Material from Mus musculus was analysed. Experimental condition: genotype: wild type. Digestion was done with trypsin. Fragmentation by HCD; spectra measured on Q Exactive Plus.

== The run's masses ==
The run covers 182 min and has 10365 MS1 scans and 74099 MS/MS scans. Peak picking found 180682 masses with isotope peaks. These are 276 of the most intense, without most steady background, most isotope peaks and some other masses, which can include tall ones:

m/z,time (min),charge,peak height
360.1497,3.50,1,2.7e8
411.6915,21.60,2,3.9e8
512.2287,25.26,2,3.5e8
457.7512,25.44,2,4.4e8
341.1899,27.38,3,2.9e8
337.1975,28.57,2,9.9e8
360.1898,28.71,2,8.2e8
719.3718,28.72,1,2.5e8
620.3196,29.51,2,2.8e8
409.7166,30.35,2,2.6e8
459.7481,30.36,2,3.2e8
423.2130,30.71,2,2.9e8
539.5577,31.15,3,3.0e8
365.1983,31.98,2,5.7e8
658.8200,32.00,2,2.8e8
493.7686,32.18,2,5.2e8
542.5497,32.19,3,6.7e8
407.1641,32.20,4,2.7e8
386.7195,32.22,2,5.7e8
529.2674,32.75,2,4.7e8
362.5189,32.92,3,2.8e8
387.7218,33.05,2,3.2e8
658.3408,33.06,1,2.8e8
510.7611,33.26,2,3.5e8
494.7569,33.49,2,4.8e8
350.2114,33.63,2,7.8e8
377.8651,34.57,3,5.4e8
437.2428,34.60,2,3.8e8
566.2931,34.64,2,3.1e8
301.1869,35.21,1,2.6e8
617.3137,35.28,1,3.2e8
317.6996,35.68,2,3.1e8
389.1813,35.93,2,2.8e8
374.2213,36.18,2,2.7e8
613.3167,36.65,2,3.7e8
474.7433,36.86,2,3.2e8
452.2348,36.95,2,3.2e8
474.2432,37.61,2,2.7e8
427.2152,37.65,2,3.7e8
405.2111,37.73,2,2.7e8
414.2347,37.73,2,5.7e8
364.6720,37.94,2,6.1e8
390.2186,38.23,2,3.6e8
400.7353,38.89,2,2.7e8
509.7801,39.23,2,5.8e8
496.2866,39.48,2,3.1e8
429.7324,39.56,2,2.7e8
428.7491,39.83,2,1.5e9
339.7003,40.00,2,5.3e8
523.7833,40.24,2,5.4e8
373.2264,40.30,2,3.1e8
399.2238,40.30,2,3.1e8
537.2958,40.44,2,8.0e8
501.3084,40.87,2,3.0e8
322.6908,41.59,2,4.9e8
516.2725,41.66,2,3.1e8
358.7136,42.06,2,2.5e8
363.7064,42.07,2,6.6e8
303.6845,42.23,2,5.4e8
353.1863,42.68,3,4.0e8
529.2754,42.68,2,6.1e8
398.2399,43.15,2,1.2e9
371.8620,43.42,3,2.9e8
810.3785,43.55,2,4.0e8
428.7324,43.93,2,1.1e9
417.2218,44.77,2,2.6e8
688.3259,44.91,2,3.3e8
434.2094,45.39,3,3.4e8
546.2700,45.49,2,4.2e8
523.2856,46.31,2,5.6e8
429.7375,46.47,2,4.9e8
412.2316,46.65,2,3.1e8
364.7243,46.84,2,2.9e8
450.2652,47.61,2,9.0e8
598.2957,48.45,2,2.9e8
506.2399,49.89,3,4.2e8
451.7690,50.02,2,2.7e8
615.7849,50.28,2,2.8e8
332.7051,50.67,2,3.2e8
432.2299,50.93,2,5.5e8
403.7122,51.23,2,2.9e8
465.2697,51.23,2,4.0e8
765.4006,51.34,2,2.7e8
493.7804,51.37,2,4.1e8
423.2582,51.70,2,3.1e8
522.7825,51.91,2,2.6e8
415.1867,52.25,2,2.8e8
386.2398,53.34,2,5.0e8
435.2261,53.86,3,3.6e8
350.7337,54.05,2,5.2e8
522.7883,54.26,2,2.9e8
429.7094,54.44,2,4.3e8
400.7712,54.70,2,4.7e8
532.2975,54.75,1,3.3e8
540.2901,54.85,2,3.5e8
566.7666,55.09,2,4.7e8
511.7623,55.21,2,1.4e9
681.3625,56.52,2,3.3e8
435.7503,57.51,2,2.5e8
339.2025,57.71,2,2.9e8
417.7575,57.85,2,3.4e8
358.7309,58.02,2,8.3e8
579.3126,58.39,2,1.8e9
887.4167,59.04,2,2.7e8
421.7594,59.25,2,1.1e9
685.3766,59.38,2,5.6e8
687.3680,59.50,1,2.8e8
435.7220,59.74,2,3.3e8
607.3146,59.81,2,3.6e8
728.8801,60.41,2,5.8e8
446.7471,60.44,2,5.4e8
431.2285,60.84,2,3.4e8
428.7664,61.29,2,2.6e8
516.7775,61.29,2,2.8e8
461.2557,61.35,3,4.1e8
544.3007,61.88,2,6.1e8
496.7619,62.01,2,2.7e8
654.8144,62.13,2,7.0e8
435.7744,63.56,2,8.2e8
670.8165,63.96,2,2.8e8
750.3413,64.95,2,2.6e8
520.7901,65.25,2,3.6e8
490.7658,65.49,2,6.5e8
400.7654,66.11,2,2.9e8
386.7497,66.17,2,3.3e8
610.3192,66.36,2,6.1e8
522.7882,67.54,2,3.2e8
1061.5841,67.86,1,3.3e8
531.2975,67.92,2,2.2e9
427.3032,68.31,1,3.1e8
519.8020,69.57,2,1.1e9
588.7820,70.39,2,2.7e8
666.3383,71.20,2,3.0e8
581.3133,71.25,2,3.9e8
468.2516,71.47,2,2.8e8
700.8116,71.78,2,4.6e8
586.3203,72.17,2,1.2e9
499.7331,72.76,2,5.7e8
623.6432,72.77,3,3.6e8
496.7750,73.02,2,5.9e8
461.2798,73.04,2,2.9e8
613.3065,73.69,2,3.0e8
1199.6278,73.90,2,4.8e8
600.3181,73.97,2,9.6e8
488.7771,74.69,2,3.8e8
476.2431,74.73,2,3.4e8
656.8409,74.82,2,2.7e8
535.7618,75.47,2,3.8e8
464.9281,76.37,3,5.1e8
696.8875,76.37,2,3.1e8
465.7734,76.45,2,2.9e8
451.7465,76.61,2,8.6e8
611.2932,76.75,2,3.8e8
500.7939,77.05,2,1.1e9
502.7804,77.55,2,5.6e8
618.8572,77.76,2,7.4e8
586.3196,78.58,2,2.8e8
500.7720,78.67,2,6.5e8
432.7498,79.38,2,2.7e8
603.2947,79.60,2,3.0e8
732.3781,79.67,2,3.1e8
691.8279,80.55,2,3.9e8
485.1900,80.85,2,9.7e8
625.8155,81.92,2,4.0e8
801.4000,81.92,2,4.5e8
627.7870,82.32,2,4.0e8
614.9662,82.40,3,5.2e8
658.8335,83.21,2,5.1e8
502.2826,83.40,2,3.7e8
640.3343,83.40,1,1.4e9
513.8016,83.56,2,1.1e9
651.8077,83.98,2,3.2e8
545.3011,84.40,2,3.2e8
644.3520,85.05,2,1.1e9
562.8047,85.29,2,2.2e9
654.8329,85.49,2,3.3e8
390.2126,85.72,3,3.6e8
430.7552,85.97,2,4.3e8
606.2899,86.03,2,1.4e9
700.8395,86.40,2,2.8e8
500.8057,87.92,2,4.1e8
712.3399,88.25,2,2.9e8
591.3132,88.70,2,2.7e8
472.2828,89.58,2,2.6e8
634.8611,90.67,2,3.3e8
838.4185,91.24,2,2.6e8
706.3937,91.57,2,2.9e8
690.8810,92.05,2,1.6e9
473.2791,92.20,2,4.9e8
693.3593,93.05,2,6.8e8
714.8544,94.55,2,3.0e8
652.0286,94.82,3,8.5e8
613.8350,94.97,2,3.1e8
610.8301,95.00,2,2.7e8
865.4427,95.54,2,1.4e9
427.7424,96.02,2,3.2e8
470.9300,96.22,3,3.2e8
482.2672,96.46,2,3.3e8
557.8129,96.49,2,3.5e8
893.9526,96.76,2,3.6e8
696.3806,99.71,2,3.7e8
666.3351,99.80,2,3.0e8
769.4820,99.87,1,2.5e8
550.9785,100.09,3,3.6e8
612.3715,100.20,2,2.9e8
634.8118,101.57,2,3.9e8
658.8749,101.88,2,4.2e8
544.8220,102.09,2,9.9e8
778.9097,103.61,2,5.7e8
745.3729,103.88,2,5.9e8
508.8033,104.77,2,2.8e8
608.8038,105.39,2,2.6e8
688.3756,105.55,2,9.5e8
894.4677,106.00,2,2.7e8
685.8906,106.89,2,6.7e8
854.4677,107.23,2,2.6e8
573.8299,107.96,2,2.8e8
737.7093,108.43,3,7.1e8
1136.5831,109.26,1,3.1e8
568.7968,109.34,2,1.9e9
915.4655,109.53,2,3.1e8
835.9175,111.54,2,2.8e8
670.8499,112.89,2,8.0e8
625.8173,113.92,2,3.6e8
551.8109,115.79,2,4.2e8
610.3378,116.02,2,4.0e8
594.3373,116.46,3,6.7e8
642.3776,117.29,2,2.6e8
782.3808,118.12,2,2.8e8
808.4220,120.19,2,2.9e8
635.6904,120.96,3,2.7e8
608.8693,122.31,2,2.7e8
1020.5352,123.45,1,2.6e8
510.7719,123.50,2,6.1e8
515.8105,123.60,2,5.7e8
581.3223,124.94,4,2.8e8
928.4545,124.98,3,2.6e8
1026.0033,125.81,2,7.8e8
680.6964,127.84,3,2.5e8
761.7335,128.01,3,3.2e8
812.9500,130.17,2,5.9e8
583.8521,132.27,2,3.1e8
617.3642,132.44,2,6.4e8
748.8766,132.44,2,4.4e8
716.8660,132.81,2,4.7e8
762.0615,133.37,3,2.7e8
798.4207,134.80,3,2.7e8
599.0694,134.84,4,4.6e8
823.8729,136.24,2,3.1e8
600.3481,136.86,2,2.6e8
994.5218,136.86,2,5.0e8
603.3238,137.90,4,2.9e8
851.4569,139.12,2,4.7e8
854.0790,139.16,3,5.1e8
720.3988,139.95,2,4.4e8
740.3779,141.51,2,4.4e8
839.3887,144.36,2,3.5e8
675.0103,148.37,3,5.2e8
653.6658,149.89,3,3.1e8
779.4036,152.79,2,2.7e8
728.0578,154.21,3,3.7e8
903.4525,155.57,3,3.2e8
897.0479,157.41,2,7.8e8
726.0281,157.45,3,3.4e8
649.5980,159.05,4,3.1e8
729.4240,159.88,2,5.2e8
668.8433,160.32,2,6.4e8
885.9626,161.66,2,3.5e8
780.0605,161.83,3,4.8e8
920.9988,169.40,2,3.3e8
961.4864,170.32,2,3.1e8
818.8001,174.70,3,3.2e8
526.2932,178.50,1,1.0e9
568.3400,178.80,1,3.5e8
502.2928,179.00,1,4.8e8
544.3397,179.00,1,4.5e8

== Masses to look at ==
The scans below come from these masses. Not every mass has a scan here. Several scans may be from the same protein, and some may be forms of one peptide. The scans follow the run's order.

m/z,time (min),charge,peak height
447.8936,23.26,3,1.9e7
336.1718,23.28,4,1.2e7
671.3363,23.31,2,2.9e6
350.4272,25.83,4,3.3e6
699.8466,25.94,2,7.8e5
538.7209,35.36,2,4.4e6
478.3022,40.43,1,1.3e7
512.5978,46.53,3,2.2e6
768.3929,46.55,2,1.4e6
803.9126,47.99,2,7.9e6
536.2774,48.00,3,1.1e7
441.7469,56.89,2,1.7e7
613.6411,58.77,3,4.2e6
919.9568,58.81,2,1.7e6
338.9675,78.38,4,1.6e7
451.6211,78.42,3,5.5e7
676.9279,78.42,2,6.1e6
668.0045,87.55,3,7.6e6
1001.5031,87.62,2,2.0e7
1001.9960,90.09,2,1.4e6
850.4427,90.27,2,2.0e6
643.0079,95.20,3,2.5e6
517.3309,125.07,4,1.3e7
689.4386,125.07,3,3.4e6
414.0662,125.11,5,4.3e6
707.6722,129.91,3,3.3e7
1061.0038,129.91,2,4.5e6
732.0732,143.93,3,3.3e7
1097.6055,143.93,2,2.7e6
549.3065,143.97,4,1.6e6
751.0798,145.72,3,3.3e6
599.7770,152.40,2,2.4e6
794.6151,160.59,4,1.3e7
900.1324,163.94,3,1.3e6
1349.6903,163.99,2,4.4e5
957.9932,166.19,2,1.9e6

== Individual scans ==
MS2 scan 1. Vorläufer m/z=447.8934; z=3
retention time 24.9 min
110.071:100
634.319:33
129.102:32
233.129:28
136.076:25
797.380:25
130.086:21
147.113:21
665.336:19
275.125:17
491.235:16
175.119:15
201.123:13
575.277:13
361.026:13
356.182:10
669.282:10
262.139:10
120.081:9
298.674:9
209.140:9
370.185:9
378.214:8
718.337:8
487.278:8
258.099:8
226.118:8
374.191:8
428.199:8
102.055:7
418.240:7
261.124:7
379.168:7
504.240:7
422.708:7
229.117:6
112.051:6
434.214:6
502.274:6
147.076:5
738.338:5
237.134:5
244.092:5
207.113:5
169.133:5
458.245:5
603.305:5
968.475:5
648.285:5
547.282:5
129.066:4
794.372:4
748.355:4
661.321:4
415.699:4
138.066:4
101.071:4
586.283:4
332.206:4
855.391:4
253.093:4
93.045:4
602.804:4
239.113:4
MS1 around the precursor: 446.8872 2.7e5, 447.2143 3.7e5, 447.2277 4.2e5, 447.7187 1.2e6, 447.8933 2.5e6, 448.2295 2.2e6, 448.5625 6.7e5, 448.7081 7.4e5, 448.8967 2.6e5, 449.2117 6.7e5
Top hit: HHVLHDQNVDK (high)
From: 2-oxoglutarate dehydrogenase complex component E1 (Ogdh, Q60597)
Annotated peaks: 101.071 Imm-Q, 110.071 Imm-H, 129.102 y1-H2O, 130.086 y1-NH3, 138.066 b2++, 147.113 y1, 262.139 y2, 275.125 b2, 356.182 b3-H2O, 370.185 b6++, 374.191 b3, 428.199 y7++, 434.214 b7++, 487.278 b4, 491.235 b8++, 586.283 y5-NH3, 602.804 y10++, 603.305 y5, 718.337 y6, 855.391 y7, 968.475 y8

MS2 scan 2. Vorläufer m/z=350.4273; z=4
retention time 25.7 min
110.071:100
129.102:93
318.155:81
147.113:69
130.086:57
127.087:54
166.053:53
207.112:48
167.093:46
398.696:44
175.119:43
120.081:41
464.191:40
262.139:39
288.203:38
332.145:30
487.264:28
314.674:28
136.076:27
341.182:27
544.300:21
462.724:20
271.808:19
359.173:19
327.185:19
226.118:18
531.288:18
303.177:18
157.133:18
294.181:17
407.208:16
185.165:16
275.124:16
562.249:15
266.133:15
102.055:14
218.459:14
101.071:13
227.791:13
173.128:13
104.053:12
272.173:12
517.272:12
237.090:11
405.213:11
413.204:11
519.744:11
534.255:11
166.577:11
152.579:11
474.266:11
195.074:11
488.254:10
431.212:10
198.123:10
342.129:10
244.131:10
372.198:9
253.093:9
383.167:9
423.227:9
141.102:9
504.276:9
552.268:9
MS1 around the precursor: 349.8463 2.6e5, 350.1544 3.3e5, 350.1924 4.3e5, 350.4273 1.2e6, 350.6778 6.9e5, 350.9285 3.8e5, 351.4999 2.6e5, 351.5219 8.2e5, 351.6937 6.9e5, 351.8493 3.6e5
Top hit: HH[Carbamidomethyl]VLHDQNVDK (very low); alternatively H[Carbamidomethyl]HVLHDQNVDK (very low); alternatively [Carbamidomethyl]-HHVLHDQNVDK (very low)
From: 2-oxoglutarate dehydrogenase complex component E1 (Ogdh, Q60597), if the peptide is right
Annotated peaks for the first candidate: 101.071 Imm-Q, 110.071 Imm-H, 129.102 y1-H2O, 130.086 y1-NH3, 147.113 y1, 166.577 b2++, 227.791 b5+++, 244.131 y2-H2O, 262.139 y2, 266.133 b6+++, 332.145 b2, 341.182 b5++, 398.696 b6++, 413.204 b3-H2O, 431.212 b3, 462.724 b7++, 519.744 b8++, 544.300 b4

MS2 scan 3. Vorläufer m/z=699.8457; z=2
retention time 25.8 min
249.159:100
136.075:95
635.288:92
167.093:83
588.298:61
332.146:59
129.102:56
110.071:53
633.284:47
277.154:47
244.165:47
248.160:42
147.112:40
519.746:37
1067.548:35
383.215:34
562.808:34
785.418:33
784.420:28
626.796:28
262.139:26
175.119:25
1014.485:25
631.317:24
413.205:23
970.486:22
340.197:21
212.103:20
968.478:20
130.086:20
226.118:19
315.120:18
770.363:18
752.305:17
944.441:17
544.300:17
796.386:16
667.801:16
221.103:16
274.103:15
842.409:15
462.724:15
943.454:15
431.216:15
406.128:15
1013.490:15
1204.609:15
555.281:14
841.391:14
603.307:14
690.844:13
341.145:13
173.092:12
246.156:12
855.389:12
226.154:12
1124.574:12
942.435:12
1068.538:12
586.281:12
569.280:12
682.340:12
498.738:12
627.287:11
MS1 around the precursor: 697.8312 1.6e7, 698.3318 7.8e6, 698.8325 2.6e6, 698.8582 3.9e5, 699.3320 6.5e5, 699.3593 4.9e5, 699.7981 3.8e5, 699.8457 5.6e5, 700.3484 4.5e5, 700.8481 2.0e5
Top hit: HH[Carbamidomethyl]VLHDQNVDK (low); alternatively H[Carbamidomethyl]HVLHDQNVDK (very low)
From: 2-oxoglutarate dehydrogenase complex component E1 (Ogdh, Q60597), if the peptide is right
Annotated peaks for the first candidate: 110.071 Imm-H, 129.102 y1-H2O, 130.086 y1-NH3, 147.112 y1, 262.139 y2, 332.146 b2, 413.205 b3-H2O, 431.216 b3, 462.724 b7++, 519.746 b8++, 544.300 b4, 569.280 b9++, 586.281 y5-NH3, 603.307 y5, 626.796 b10++, 631.317 y10++, 690.844 prec-H2O++, 796.386 b6, 855.389 y7, 968.478 y8, 1067.548 y9

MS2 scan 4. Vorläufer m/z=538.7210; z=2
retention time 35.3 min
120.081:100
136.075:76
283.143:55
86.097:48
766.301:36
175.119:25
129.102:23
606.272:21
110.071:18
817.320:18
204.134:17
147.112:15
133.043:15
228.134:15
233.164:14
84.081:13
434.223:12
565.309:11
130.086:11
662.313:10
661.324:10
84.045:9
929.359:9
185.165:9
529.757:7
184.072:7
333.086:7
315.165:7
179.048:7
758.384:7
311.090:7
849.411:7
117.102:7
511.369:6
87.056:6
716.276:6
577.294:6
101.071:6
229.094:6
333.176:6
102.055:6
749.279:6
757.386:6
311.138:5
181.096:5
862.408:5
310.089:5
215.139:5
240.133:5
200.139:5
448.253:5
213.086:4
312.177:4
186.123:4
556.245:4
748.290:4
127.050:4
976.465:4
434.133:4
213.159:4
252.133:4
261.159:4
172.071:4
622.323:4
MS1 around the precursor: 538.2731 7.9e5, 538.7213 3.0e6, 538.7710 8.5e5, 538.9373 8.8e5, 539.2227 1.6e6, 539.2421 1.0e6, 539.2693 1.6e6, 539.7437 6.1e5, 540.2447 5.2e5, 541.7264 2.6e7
Top hit: FYC[Carbamidomethyl]GDTEGK (high)
From: 2-oxoglutarate dehydrogenase complex component E1 (Ogdh, Q60597)
Annotated peaks: 84.045 Imm-E-H2O, 84.081 Imm-K-NH3, 102.055 Imm-E, 120.081 Imm-F, 129.102 y1-H2O, 130.086 y1-NH3, 133.043 Imm-C(cam), 136.075 Imm-Y, 147.112 y1, 186.123 y2-H2O, 204.134 y2, 283.143 a2, 311.138 b2, 315.165 y3-H2O, 333.086 int(C[Carbamidomethyl]GD), 333.176 y3, 434.133 int(C[Carbamidomethyl]GDT), 434.223 y4, 606.272 y6, 748.290 y7-H2O, 749.279 y7-NH3, 766.301 y7, 929.359 y8

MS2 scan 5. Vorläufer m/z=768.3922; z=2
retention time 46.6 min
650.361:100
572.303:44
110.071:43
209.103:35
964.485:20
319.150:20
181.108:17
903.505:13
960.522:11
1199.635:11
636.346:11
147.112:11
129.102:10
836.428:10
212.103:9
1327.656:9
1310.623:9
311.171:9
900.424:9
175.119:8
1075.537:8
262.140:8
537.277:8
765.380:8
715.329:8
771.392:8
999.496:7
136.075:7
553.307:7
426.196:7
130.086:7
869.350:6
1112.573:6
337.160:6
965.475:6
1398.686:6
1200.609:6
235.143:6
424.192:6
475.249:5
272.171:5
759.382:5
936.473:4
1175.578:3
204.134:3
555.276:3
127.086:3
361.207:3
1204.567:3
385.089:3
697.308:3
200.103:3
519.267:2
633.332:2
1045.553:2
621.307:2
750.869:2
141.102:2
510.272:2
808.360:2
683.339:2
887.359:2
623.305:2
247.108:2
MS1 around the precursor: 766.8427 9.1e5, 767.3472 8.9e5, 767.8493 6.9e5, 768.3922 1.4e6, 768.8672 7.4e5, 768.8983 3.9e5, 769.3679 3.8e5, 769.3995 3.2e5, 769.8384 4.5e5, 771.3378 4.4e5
Top hit: HAQSLVEAQPNVDK (high)
From: 2-oxoglutarate dehydrogenase complex component E1 (Ogdh, Q60597)
Annotated peaks: 110.071 Imm-H, 129.102 y1-H2O, 130.086 y1-NH3, 147.112 y1, 181.108 a2, 200.103 int(AQ), 209.103 b2, 212.103 int(PN), 262.140 y2, 311.171 int(PNV), 319.150 b3-H2O, 337.160 b3, 361.207 y3, 424.192 b4, 426.196 int(EAQP), 475.249 y4, 519.267 b5-H2O, 537.277 b5, 555.276 y5-NH3, 572.303 y5, 636.346 b6, 683.339 y6-NH3, 759.382 prec-H2O++, 765.380 b7, 771.392 y7, 836.428 b8, 900.424 y8, 964.485 b9, 999.496 y9, 1112.573 y10, 1175.578 b11, 1199.635 y11

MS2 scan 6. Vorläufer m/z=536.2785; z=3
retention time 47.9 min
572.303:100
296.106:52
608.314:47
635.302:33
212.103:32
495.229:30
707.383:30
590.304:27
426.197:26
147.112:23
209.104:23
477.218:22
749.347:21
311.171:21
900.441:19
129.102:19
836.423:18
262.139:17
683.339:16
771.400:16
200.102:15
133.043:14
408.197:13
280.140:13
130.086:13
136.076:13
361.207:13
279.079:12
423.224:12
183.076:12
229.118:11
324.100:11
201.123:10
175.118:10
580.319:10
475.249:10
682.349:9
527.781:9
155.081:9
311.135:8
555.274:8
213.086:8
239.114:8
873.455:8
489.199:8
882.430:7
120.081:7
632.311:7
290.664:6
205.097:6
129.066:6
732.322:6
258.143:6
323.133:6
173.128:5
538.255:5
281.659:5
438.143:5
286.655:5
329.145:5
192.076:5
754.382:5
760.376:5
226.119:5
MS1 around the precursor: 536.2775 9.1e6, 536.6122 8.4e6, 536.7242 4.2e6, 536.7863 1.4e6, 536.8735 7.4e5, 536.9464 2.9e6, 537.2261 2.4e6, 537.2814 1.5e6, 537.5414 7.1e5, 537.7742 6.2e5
Against scan 5, this peptide measures about 71.04 Da heavier. Shared peaks include that scan's y1, y2, y3, y4, y5, y7 and y8. Shifted by that mass: that scan's b2 to 280.140 (b3 here), b3 to 408.197 (b4 here), b4 to 495.229 (b5 here), b5 to 608.314 (b6 here), b6 to 707.383 (b7 here).
Top hit: AHAQSLVEAQPNVDK (high)
From: 2-oxoglutarate dehydrogenase complex component E1 (Ogdh, Q60597)
Annotated peaks: 129.102 y1-H2O, 130.086 y1-NH3, 147.112 y1, 173.128 int(SL-CO), 200.102 int(AQ), 201.123 int(SL), 209.104 b2, 212.103 int(PN), 226.119 int(QP), 229.118 int(VE), 239.114 b5-H2O++, 262.139 y2, 280.140 b3, 286.655 y5++, 311.135 int(EAQ-H2O), 311.171 int(PNV), 329.145 int(EAQ), 361.207 y3, 408.197 b4, 426.197 int(EAQP), 475.249 y4, 477.218 b5-H2O, 495.229 b5, 555.274 y5-NH3, 572.303 y5, 580.319 a6, 590.304 b6-H2O, 608.314 b6, 682.349 y6-H2O, 683.339 y6-NH3, 707.383 b7, 771.400 y7, 836.423 b8, 882.430 y8-H2O, 900.441 y8

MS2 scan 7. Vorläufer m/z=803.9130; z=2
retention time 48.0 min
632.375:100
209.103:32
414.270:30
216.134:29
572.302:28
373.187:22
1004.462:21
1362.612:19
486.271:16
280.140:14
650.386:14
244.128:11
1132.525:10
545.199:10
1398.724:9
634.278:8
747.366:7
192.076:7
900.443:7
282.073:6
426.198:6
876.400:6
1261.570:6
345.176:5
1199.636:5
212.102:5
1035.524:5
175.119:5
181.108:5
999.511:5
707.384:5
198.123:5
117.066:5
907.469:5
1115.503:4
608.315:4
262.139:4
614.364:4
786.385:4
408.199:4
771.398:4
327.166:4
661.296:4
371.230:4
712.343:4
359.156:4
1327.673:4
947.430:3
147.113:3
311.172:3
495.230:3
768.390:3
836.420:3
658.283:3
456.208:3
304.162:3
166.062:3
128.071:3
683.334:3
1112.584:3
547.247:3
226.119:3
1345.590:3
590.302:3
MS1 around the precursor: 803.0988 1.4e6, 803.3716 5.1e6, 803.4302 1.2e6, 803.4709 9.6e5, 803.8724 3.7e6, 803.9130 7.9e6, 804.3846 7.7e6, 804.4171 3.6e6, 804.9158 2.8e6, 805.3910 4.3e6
Same neutral mass as scan 6, at another charge and at about the same time. The peaks in common include that scan's b6, b7, b8, y1, y2, y5, y7 and y8.
Top hit: AHAQSLVEAQPNVDK (high)
From: 2-oxoglutarate dehydrogenase complex component E1 (Ogdh, Q60597)
Annotated peaks: 147.113 y1, 181.108 a2, 209.103 b2, 244.128 y2-H2O, 262.139 y2, 280.140 b3, 311.172 int(PNV), 408.199 b4, 426.198 int(EAQP), 495.230 b5, 572.302 y5, 590.302 b6-H2O, 608.315 b6, 683.334 y6-NH3, 707.384 b7, 768.390 y14++, 771.398 y7, 836.420 b8, 900.443 y8, 907.469 b9, 999.511 y9, 1035.524 b10, 1112.584 y10, 1199.636 y11, 1327.673 y12, 1398.724 y13

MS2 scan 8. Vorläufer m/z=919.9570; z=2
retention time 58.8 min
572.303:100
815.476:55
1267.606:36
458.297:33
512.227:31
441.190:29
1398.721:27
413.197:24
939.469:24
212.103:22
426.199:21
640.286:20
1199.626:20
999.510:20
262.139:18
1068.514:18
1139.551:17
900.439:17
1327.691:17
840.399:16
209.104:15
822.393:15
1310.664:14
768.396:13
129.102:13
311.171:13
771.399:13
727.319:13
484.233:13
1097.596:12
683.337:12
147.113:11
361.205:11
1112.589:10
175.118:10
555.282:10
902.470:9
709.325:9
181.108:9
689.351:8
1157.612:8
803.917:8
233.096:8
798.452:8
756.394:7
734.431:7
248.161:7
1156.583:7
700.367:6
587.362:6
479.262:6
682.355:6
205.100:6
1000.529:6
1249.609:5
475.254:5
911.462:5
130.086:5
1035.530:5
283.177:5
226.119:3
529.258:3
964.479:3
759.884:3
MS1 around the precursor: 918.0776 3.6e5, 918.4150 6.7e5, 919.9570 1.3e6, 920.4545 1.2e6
Relative to scan 6, the neutral mass is about 232.09 Da heavier. Recurring here: scan 6's y1, y2, y3, y4, y5, y7 and y8. Shifted by that mass: that scan's b2 to 441.190 (b4 here), b3 to 512.227 (b5 here), b4 to 640.286 (b6 here), b5 to 727.319 (b7 here), b6 to 840.399 (b8 here).
Top hit: TMAHAQSLVEAQPNVDK (high)
From: 2-oxoglutarate dehydrogenase complex component E1 (Ogdh, Q60597)
Annotated peaks: 129.102 y1-H2O, 130.086 y1-NH3, 147.113 y1, 181.108 int(AH-CO), 205.100 a2, 209.104 int(AH), 212.103 int(PN), 226.119 int(QP), 233.096 b2, 262.139 y2, 311.171 int(PNV), 361.205 y3, 413.197 a4, 426.199 int(EAQP), 441.190 b4, 475.254 y4, 484.233 a5, 512.227 b5, 555.282 y5-NH3, 572.303 y5, 640.286 b6, 682.355 y6-H2O, 683.337 y6-NH3, 700.367 y6, 727.319 b7, 759.884 y14-NH3++, 768.396 y14++, 771.399 y7, 803.917 y15++, 822.393 b8-H2O, 840.399 b8, 900.439 y8, 939.469 b9, 999.510 y9, 1068.514 b10, 1112.589 y10, 1139.551 b11, 1199.626 y11, 1249.609 b12-H2O, 1267.606 b12, 1310.664 y12-NH3, 1327.691 y12, 1398.721 y13

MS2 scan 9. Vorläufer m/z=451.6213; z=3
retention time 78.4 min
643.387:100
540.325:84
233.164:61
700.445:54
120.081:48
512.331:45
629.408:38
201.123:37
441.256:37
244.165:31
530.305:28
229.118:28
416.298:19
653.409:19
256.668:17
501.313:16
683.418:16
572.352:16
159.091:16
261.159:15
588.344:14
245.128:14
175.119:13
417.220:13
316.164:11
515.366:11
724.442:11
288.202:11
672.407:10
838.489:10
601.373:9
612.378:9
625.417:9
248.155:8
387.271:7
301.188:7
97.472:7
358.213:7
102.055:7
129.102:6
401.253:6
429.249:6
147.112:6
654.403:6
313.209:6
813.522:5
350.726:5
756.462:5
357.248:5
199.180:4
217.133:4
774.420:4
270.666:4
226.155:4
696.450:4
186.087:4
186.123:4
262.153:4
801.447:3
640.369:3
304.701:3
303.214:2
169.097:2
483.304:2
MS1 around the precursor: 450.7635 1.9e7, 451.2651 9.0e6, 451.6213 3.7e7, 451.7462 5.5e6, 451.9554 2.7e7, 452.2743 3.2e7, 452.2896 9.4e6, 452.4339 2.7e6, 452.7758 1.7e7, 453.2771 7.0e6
Top hit: GRLNVLANVIRK (high)
From: 2-oxoglutarate dehydrogenase complex component E1 (Ogdh, Q60597)
Annotated peaks: 129.102 y1-H2O, 147.112 y1, 262.153 b5-NH3++, 270.666 b5++, 303.214 y2, 350.726 y6++, 416.298 y3, 441.256 b4, 483.304 int(RLNV), 512.331 a5, 515.366 y4, 540.325 b5, 612.378 y5-NH3, 625.417 a6, 629.408 y5, 653.409 b6, 683.418 y6-NH3, 696.450 a7, 700.445 y6, 724.442 b7, 813.522 y7, 838.489 b8

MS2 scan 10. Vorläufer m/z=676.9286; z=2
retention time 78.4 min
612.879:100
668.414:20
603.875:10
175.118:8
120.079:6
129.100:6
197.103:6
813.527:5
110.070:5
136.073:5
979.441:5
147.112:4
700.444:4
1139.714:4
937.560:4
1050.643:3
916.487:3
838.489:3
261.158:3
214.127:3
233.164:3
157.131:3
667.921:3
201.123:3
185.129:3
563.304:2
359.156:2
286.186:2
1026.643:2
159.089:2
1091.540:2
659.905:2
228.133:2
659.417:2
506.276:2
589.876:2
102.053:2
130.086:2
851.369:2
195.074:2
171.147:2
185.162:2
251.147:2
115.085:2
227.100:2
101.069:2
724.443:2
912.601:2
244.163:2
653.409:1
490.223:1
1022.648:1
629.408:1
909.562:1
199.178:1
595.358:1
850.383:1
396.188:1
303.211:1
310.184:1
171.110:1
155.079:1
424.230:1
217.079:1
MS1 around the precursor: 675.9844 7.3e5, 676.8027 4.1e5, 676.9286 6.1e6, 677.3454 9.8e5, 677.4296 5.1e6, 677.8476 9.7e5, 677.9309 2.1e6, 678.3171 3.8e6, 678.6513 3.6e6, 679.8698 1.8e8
The same neutral mass as scan 9, in a different charge state and at about the same time. Shared peaks include that scan's b6, b7, b8, y1, y2, y5, y6 and y7.
Top hit: GRLNVLANVIRK (high)
From: 2-oxoglutarate dehydrogenase complex component E1 (Ogdh, Q60597)
Annotated peaks: 129.100 y1-H2O, 130.086 y1-NH3, 147.112 y1, 197.103 b2-NH3, 214.127 b2, 286.186 y2-NH3, 303.211 y2, 310.184 b3-NH3, 424.230 b4-NH3, 595.358 b11-NH3++, 603.875 b11++, 629.408 y5, 653.409 b6, 667.921 prec-H2O++, 668.414 prec-NH3++, 700.444 y6, 724.443 b7, 813.527 y7, 838.489 b8, 909.562 a9, 912.601 y8, 937.560 b9, 1022.648 a10, 1026.643 y9, 1050.643 b10, 1139.714 y10

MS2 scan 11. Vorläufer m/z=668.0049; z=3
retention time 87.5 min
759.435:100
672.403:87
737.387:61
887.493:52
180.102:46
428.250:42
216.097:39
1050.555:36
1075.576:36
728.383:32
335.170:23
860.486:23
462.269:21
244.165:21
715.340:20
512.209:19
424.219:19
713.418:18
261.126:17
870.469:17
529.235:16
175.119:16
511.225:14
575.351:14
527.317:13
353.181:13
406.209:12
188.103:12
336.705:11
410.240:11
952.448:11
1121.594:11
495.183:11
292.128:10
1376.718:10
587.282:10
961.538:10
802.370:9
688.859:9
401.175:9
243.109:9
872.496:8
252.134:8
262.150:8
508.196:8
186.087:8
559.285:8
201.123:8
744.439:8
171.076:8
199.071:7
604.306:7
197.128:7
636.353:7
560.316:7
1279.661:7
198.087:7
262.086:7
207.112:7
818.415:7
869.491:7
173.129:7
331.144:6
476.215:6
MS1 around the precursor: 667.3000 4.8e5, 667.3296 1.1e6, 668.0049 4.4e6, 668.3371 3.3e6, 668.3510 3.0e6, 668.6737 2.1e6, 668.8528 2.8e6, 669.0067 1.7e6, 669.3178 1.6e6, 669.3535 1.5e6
Top hit: NTNAGAPPGTAYQSPLSLSR (high)
From: 2-oxoglutarate dehydrogenase complex component E1 (Ogdh, Q60597)
Annotated peaks: 173.129 int(LS-CO), 175.119 y1, 186.087 int(NA), 188.103 a2, 198.087 b2-H2O, 199.071 b2-NH3, 201.123 int(LS), 216.097 b2, 243.109 int(NAG), 252.134 int(PPG), 262.150 y2, 292.128 int(YQ), 336.705 y6++, 353.181 int(PPGT), 401.175 b4, 424.219 int(PPGTA), 462.269 y4, 511.225 b6-H2O, 512.209 b6-NH3, 529.235 b6, 575.351 y5, 587.282 int(PPGTAY), 672.403 y6, 688.859 y13++, 728.383 y14-H2O++, 737.387 y14++, 759.435 y7, 869.491 y8-H2O, 870.469 y8-NH3, 887.493 y8, 952.448 b11, 1050.555 y9, 1121.594 y10, 1279.661 y12, 1376.718 y13
Probable second peptide in the scan: IM[Oxidation]NTFSVVPSPK, 2+, precursor 668.35. Ions: 244.165 y2, 261.126 b2, 428.250 y4, 476.215 b4, 527.317 y5, 713.418 y7, 860.486 y8, 961.538 y9, 1075.576 y10

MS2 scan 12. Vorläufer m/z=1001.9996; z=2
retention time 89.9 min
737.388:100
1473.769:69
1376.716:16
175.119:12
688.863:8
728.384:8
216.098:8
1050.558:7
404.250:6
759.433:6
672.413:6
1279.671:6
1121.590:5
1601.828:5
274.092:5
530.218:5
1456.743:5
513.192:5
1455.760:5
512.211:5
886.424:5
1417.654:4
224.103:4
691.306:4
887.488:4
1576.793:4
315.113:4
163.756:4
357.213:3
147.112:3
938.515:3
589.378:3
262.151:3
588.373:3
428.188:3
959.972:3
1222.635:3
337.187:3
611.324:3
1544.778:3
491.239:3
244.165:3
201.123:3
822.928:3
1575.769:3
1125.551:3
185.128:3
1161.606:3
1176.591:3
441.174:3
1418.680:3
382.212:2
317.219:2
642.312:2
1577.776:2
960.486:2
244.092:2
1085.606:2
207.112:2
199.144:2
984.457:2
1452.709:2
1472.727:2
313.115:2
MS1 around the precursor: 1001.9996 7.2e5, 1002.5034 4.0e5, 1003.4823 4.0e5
Relative to scan 11, this peptide measures about 0.99 Da heavier. The peaks in common include that scan's y7, y8, y9, y10, y12, y13, y13++ and y14++. Shifted by that mass: that scan's b6 to 530.218.
Top hit: NTN[Deamidated]AGAPPGTAYQSPLSLSR (fairly high)
From: 2-oxoglutarate dehydrogenase complex component E1 (Ogdh, Q60597)
Annotated peaks: 175.119 y1, 201.123 int(LS), 216.098 b2, 244.092 int(N[Deamidated]AG), 262.151 y2, 313.115 b3-H2O, 441.174 b5-H2O, 512.211 b6-H2O, 513.192 b6-NH3, 530.218 b6, 688.863 y13++, 728.384 y14-H2O++, 737.388 y14++, 759.433 y7, 887.488 y8, 1050.558 y9, 1121.590 y10, 1222.635 y11, 1279.671 y12, 1376.716 y13, 1455.760 y14-H2O, 1456.743 y14-NH3, 1473.769 y14, 1601.828 y16

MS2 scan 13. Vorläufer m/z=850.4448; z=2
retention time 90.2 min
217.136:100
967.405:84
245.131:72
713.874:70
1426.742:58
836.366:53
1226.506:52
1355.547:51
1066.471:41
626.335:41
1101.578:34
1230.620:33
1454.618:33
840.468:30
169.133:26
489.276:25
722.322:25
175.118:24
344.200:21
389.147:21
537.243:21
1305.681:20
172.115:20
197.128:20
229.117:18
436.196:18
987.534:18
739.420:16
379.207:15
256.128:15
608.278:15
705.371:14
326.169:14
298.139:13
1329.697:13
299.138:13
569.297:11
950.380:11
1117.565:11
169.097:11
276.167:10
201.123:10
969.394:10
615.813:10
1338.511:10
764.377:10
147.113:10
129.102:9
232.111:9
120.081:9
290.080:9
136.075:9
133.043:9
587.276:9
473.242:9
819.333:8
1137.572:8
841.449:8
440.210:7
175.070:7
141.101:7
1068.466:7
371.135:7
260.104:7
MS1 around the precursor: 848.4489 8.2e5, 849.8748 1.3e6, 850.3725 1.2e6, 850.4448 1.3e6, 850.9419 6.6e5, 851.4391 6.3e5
Top hit: SSVPVENFTIHGGLSR (high)
From: 2-oxoglutarate dehydrogenase complex component E1 (Ogdh, Q60597)
Annotated peaks: 120.081 Imm-F, 175.070 b2, 175.118 y1, 256.128 b3-H2O, 326.169 int(PVE), 440.210 int(PVEN), 489.276 y5, 615.813 y11++, 626.335 y6, 713.874 y13++, 739.420 y7, 840.468 y8, 987.534 y9, 1101.578 y10, 1230.620 y11, 1329.697 y12, 1426.742 y13

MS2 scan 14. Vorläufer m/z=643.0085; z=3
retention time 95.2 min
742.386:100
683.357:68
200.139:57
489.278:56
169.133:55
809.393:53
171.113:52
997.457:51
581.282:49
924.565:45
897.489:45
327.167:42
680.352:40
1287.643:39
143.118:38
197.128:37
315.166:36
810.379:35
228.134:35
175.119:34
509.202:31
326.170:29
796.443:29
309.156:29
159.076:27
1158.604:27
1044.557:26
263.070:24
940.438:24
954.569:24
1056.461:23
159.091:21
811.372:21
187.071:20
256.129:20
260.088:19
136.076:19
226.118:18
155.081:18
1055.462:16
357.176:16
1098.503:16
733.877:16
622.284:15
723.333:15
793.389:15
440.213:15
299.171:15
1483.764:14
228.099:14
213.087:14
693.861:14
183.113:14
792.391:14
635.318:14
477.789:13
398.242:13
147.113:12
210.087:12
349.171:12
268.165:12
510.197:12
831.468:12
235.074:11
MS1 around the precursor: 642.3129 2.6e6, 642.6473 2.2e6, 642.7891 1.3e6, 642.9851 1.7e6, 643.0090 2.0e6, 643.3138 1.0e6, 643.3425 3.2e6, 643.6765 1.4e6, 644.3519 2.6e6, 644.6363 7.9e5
Top hit: VASSVPVENFTIH[Carbamidomethyl]GGLSR (medium)
From: 2-oxoglutarate dehydrogenase complex component E1 (Ogdh, Q60597), if the peptide is right
Annotated peaks: 143.118 a2, 171.113 b2, 175.119 y1, 228.134 int(GGL), 315.166 int(GGLS), 326.170 int(PVE), 327.167 b4-H2O, 440.213 int(PVEN), 489.278 y5, 635.318 y11-H2O++, 683.357 y6, 693.861 y12++, 733.877 y13-NH3++, 742.386 y13++, 796.443 y7, 897.489 y8, 1044.557 y9, 1158.604 y10, 1287.643 y11, 1483.764 y13

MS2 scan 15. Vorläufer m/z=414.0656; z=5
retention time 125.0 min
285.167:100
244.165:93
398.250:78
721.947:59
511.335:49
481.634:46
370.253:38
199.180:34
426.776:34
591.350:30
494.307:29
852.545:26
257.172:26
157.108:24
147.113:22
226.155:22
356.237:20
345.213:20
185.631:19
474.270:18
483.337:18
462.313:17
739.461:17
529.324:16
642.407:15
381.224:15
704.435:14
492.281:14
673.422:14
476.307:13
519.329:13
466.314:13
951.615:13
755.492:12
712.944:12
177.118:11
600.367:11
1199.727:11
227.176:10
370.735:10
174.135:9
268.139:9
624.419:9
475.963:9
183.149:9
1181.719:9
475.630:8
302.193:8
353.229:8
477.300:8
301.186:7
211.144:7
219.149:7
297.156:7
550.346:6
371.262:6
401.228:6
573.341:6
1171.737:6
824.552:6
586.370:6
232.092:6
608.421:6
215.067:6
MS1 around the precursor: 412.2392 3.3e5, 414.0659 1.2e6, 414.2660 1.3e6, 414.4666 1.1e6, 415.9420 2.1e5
Top hit: RQILLPFRKPLIVFTPK (high)
From: 2-oxoglutarate dehydrogenase complex component E1 (Ogdh, Q60597)
Annotated peaks: 147.113 y1, 183.149 int(LP-CO), 199.180 int(IL-CO), 211.144 int(LP), 226.155 y2-H2O, 227.176 int(IL), 244.165 y2, 257.172 a2, 268.139 b2-NH3, 285.167 b2, 345.213 y3, 370.253 a3, 381.224 b3-NH3, 398.250 b3, 401.228 int(PFR), 474.270 y4-H2O, 481.634 y12+++, 483.337 a4, 492.281 y4, 494.307 b4-NH3, 511.335 b4, 519.329 y13+++, 529.324 int(PFRK), 573.341 y5-H2O, 591.350 y5, 624.419 b5, 673.422 y11++, 704.435 y6, 712.944 y12-H2O++, 721.947 y12++, 739.461 int(PFRKPL), 852.545 b14-H2O++

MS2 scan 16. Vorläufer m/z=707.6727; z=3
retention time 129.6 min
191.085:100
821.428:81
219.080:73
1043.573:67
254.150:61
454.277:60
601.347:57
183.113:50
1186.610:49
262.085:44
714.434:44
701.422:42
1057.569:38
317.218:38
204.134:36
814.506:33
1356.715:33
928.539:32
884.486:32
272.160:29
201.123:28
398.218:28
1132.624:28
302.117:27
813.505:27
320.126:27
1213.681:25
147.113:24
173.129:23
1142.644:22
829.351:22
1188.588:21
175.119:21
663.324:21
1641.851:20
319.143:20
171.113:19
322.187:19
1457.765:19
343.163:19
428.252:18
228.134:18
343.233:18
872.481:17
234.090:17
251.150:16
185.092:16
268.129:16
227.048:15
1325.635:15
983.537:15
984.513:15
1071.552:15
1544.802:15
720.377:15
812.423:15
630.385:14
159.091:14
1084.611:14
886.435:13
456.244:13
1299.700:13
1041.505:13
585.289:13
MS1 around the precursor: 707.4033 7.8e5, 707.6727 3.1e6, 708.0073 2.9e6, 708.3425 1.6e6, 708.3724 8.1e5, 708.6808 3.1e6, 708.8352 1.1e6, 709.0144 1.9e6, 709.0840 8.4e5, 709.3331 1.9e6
Top hit: SMTC[Carbamidomethyl]PSTGLEEDVLFHIGK (high)
From: 2-oxoglutarate dehydrogenase complex component E1 (Ogdh, Q60597)
Annotated peaks: 147.113 y1, 171.113 int(GL), 185.092 int(PS), 191.085 a2, 204.134 y2, 219.080 b2, 234.090 int(TC[Carbamidomethyl]-CO), 251.150 int(HI), 254.150 int(TGL-H2O), 262.085 int(TC[Carbamidomethyl]), 272.160 int(TGL), 302.117 b3-H2O, 317.218 y3, 320.126 b3, 343.163 int(PSTG), 398.218 int(LFH), 454.277 y4, 456.244 int(PSTGL), 585.289 y10-NH3++, 601.347 y5, 714.434 y6, 720.377 y13-H2O++, 812.423 y15-H2O++, 813.505 y7, 821.428 y15++, 1057.569 y9, 1186.610 y10, 1299.700 y11, 1356.715 y12, 1457.765 y13, 1544.802 y14, 1641.851 y15

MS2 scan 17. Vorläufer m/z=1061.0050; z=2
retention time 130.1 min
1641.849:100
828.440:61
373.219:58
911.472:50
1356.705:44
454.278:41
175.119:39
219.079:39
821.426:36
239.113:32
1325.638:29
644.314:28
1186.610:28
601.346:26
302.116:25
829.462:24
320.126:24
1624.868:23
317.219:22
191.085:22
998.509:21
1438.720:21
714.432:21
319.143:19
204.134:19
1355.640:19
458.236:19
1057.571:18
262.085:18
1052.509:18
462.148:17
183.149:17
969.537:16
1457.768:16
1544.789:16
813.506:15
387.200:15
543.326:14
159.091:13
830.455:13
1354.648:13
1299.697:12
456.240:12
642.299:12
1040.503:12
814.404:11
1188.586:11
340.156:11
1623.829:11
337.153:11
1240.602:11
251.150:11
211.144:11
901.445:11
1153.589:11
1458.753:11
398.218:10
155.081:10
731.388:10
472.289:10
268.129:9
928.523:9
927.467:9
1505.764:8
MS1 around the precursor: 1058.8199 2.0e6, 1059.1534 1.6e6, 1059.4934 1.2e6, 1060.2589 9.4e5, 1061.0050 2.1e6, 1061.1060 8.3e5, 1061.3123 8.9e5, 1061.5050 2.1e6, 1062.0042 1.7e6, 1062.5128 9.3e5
Same neutral mass as scan 16, at another charge and at about the same time. Shared peaks include that scan's y9, y10, y11, y12, y13, y14, y15 and y15++.
Top hit: SMTC[Carbamidomethyl]PSTGLEEDVLFHIGK (high)
From: 2-oxoglutarate dehydrogenase complex component E1 (Ogdh, Q60597)
Annotated peaks: 191.085 a2, 204.134 y2, 219.079 b2, 251.150 int(HI), 262.085 int(TC[Carbamidomethyl]), 302.116 b3-H2O, 317.219 y3, 320.126 b3, 398.218 int(LFH), 454.278 y4, 462.148 b4-H2O, 601.346 y5, 714.432 y6, 813.506 y7, 821.426 y15++, 901.445 y16++, 928.523 y8, 1057.571 y9, 1186.610 y10, 1299.697 y11, 1356.705 y12, 1457.768 y13, 1544.789 y14, 1623.829 y15-H2O, 1641.849 y15

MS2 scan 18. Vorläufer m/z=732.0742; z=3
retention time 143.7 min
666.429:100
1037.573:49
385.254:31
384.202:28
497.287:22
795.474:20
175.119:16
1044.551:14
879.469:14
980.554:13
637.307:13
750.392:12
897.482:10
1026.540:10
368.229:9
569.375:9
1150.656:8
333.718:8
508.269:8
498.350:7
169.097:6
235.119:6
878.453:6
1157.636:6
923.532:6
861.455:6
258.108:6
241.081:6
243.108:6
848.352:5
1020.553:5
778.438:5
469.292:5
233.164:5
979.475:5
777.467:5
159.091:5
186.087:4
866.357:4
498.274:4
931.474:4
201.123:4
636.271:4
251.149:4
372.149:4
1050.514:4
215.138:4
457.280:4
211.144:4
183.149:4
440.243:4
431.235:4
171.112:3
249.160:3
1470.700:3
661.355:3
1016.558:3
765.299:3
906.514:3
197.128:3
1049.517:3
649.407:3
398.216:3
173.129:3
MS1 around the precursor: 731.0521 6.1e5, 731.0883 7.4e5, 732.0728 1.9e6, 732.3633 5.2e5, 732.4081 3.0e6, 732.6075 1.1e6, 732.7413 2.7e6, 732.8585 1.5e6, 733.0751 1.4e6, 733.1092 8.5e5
Top hit: VFHLPTTTFIGGQEPALPLR (high)
From: 2-oxoglutarate dehydrogenase complex component E1 (Ogdh, Q60597)
Annotated peaks: 169.097 int(PA), 171.112 int(IG), 175.119 y1, 183.149 int(LP-CO), 186.087 int(GQ), 211.144 int(LP), 243.108 int(GGQ), 251.149 int(HL), 258.108 int(QE), 333.718 y6++, 368.229 y3-NH3, 372.149 int(GGQE), 384.202 b3, 385.254 y3, 398.216 int(FHL), 440.243 b8-H2O++, 469.292 a4, 497.287 b4, 569.375 y5, 649.407 y6-NH3, 661.355 int(PTTTFI), 666.429 y6, 777.467 y7-H2O, 795.474 y7, 879.469 b8-H2O, 897.482 b8, 923.532 y8, 980.554 y9, 1016.558 a9, 1020.553 y10-NH3, 1026.540 b9-H2O, 1037.573 y10, 1044.551 b9, 1150.656 y11, 1157.636 b10

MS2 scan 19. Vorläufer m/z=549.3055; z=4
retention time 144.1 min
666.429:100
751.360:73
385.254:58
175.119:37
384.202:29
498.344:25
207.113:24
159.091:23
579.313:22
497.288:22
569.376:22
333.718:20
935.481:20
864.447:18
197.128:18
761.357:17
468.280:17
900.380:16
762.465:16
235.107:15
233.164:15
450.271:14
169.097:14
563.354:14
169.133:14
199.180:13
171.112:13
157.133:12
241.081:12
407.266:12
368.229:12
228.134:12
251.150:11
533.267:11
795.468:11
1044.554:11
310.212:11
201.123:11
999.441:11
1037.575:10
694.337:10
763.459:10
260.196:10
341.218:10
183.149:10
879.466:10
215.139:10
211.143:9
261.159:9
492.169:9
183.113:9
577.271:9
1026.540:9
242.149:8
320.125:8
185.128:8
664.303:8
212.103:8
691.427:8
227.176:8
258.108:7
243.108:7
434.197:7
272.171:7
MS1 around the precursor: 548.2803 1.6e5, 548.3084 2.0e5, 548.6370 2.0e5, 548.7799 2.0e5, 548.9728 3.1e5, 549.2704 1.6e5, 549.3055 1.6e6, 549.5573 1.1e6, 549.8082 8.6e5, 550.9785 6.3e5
The same neutral mass as scan 18, in a different charge state and at about the same time. Shared peaks include scan 18's b9, y1, y3, y5, y6, y6++, y7 and y10.
Top hit: VFHLPTTTFIGGQEPALPLR (high)
From: 2-oxoglutarate dehydrogenase complex component E1 (Ogdh, Q60597)
Annotated peaks: 175.119 y1, 228.134 int(IGG), 243.108 int(GGQ), 333.718 y6++, 368.229 y3-NH3, 384.202 b3, 385.254 y3, 497.288 b4, 498.344 y4, 569.376 y5, 579.313 b10++, 666.429 y6, 795.468 y7, 879.466 b8-H2O, 1026.540 b9-H2O, 1037.575 y10, 1044.554 b9
Probable second peptide in the scan: LGTPVLQALGDGDFIK, 3+, precursor 548.64. Ions: 171.112 b2, 260.196 y2, 407.266 y3, 468.280 b5, 694.337 y6, 751.360 y7, 864.447 y8, 935.481 y9

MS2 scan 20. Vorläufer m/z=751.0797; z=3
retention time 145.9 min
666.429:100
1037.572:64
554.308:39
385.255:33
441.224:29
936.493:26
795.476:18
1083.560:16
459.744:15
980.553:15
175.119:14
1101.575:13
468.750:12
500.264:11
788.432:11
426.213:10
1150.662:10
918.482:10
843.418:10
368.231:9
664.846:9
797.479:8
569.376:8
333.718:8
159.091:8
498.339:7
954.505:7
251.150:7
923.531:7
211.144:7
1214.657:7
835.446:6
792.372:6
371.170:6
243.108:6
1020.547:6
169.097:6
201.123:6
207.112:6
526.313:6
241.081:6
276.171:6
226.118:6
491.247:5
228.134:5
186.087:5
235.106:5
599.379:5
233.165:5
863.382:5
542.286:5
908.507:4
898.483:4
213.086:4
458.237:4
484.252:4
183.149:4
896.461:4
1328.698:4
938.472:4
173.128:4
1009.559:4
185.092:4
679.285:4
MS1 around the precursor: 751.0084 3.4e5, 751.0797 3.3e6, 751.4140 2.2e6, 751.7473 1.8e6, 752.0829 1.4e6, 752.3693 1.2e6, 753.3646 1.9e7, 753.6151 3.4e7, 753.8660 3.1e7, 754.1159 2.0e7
Top hit: [Carbamidomethyl]-VFHLPTTTFIGGQEPALPLR (very low); alternatively VFH[Carbamidomethyl]LPTTTFIGGQEPALPLR (very low)
From: 2-oxoglutarate dehydrogenase complex component E1 (Ogdh, Q60597), if the peptide is right
Annotated peaks for the first candidate: 169.097 int(PA), 175.119 y1, 183.149 int(LP-CO), 186.087 int(GQ), 211.144 int(LP), 228.134 int(IGG), 243.108 int(GGQ), 251.150 int(HL), 276.171 a2, 333.718 y6++, 368.231 y3-NH3, 385.255 y3, 441.224 b3, 468.750 b8-H2O++, 498.339 y4, 526.313 a4, 542.286 b9-H2O++, 554.308 b4, 569.376 y5, 664.846 b12++, 666.429 y6, 795.476 y7, 835.446 b7-H2O, 923.531 y8, 936.493 b8-H2O, 954.505 b8, 980.553 y9, 1020.547 y10-NH3, 1037.572 y10, 1083.560 b9-H2O, 1101.575 b9, 1150.662 y11, 1214.657 b10, 1328.698 b12

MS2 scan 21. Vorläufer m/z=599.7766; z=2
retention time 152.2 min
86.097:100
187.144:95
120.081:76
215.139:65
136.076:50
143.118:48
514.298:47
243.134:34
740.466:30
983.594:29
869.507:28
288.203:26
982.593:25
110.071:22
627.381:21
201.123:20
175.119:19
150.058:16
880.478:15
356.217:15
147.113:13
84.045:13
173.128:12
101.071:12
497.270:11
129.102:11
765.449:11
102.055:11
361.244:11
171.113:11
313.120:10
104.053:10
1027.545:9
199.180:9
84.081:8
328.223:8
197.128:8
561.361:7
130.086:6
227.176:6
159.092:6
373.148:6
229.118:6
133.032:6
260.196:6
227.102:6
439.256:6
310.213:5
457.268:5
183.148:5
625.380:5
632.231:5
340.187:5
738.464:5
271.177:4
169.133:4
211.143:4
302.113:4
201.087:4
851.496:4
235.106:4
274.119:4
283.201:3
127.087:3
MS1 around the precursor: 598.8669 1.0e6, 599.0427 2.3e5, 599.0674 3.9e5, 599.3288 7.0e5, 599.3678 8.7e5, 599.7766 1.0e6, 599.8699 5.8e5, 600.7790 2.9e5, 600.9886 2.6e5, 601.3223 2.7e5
Top hit: unknown

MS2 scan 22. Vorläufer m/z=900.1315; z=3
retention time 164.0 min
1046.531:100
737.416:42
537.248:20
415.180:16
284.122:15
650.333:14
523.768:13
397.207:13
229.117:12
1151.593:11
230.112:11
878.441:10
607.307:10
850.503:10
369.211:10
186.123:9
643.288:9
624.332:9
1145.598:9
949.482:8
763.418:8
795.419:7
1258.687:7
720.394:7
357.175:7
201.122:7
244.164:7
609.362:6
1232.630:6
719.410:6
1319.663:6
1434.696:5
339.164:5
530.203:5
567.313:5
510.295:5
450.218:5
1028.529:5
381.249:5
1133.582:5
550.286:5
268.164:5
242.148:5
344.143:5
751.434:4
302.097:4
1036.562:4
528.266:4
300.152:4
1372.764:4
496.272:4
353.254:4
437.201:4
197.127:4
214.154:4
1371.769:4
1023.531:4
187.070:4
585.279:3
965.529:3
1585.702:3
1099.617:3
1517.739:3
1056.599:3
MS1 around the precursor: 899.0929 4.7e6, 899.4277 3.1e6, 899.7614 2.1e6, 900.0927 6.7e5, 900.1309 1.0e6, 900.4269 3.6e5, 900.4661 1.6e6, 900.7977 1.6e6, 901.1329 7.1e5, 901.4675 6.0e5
Top hit: QLDPLGILDADLDSSVPADIISSTDK (high)
From: 2-oxoglutarate dehydrogenase complex component E1 (Ogdh, Q60597)
Annotated peaks: 187.070 int(DA), 197.127 int(VP), 201.122 int(IS), 214.154 a2, 229.117 int(LD), 242.148 b2, 268.164 int(PLG), 284.122 int(PAD), 300.152 int(LDA), 302.097 int(DAD), 339.164 b3-H2O, 344.143 int(DLD), 357.175 b3, 381.249 int(PLGI), 397.207 int(PADI), 415.180 int(LDAD), 437.201 b4-NH3, 450.218 y4, 523.768 y10++, 537.248 y5, 550.286 b5-NH3, 567.313 b5, 607.307 b6-NH3, 609.362 int(PLGILD), 624.332 b6, 650.333 y6, 719.410 b7-H2O, 720.394 b7-NH3, 737.416 b7, 763.418 y7, 850.503 b8, 878.441 y8, 949.482 y9, 965.529 b9, 1028.529 y10-H2O, 1036.562 b10, 1046.531 y10, 1133.582 b11-H2O, 1145.598 y11, 1151.593 b11, 1232.630 y12, 1319.663 y13, 1434.696 y14

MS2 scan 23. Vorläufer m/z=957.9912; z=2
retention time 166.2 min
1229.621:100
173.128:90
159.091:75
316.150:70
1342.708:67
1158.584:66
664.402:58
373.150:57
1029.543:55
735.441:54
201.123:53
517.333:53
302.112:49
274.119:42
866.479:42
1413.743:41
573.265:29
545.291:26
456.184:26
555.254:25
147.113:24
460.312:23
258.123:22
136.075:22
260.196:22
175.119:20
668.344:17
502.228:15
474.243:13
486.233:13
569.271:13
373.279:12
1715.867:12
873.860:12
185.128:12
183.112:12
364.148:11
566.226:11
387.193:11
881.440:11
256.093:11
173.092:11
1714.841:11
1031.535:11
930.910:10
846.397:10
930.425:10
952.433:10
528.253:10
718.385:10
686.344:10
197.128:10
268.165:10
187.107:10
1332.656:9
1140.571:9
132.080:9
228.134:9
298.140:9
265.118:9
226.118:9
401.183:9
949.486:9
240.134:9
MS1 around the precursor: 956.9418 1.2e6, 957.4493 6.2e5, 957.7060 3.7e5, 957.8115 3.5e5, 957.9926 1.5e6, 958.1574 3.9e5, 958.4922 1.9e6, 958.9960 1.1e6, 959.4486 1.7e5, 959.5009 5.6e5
Top hit: TVDWALAEYMAFGSLLK (high)
From: 2-oxoglutarate dehydrogenase complex component E1 (Ogdh, Q60597)
Annotated peaks: 136.075 Imm-Y, 147.113 y1, 159.091 Imm-W, 173.128 a2, 183.112 b2-H2O, 185.128 int(AL), 201.123 b2, 258.123 int(WA), 260.196 y2, 274.119 int(DW-CO), 298.140 b3-H2O, 302.112 int(DW), 316.150 b3, 364.148 int(AEY), 373.150 int(DWA), 373.279 y3, 401.183 int(VDW), 460.312 y4, 486.233 int(DWAL), 502.228 b4, 517.333 y5, 555.254 b5-H2O, 573.265 b5, 664.402 y6, 668.344 b6-H2O, 686.344 b6, 735.441 y7, 866.479 y8, 1029.543 y9, 1140.571 y10-H2O, 1158.584 y10, 1229.621 y11, 1342.708 y12, 1413.743 y13, 1714.841 y15

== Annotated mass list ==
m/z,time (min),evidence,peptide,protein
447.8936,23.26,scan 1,HHVLHDQNVDK,Ogdh
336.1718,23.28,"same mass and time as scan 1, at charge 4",HHVLHDQNVDK,Ogdh
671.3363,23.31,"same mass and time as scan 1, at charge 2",HHVLHDQNVDK,Ogdh
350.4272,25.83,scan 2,HH[Carbamidomethyl]VLHDQNVDK (only a guess),"Ogdh, if the peptide is right"
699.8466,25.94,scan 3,HH[Carbamidomethyl]VLHDQNVDK (only a guess),"Ogdh, if the peptide is right"
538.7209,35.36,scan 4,FYC[Carbamidomethyl]GDTEGK,Ogdh
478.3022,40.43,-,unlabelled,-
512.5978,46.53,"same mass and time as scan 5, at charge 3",HAQSLVEAQPNVDK,Ogdh
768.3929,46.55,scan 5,HAQSLVEAQPNVDK,Ogdh
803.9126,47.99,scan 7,AHAQSLVEAQPNVDK,Ogdh
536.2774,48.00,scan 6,AHAQSLVEAQPNVDK,Ogdh
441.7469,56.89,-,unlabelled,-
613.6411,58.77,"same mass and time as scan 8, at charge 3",TMAHAQSLVEAQPNVDK,Ogdh
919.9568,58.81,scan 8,TMAHAQSLVEAQPNVDK,Ogdh
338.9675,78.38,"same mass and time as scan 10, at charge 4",GRLNVLANVIRK,Ogdh
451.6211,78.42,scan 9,GRLNVLANVIRK,Ogdh
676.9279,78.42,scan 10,GRLNVLANVIRK,Ogdh
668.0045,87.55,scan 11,NTNAGAPPGTAYQSPLSLSR,Ogdh
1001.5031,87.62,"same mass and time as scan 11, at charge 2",NTNAGAPPGTAYQSPLSLSR,Ogdh
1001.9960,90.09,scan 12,NTN[Deamidated]AGAPPGTAYQSPLSLSR,Ogdh
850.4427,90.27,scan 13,SSVPVENFTIHGGLSR,Ogdh
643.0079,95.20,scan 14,VASSVPVENFTIH[Carbamidomethyl]GGLSR (uncertain),"Ogdh, if the peptide is right"
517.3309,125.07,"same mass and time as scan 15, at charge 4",RQILLPFRKPLIVFTPK,Ogdh
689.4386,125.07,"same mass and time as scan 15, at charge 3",RQILLPFRKPLIVFTPK,Ogdh
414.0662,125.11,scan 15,RQILLPFRKPLIVFTPK,Ogdh
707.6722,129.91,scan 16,SMTC[Carbamidomethyl]PSTGLEEDVLFHIGK,Ogdh
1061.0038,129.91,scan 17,SMTC[Carbamidomethyl]PSTGLEEDVLFHIGK,Ogdh
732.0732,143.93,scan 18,VFHLPTTTFIGGQEPALPLR,Ogdh
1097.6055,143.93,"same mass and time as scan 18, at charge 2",VFHLPTTTFIGGQEPALPLR,Ogdh
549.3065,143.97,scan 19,VFHLPTTTFIGGQEPALPLR,Ogdh
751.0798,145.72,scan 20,[Carbamidomethyl]-VFHLPTTTFIGGQEPALPLR (only a guess),"Ogdh, if the peptide is right"
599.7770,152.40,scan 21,unlabelled,-
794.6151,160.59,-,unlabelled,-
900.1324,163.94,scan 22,QLDPLGILDADLDSSVPADIISSTDK,Ogdh
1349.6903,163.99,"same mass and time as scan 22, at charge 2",QLDPLGILDADLDSSVPADIISSTDK,Ogdh
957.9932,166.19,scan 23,TVDWALAEYMAFGSLLK,Ogdh

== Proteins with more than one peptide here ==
- Scans 1, 4, 5, 6, 7, 8, 9, 10, 11, 12, 13, 15, 16, 17, 18, 19, 22 and 23: 13 peptides of 2-oxoglutarate dehydrogenase complex component E1 (Ogdh, Q60597). These scans cover residues 82-101, 106-122, 146-171, 185-204, 313-324, 393-401, 601-619, 622-637, 650-666, 687-697 and 844-860 of its 1023 residues. Scans 2, 3, 14 and 20 may belong here too.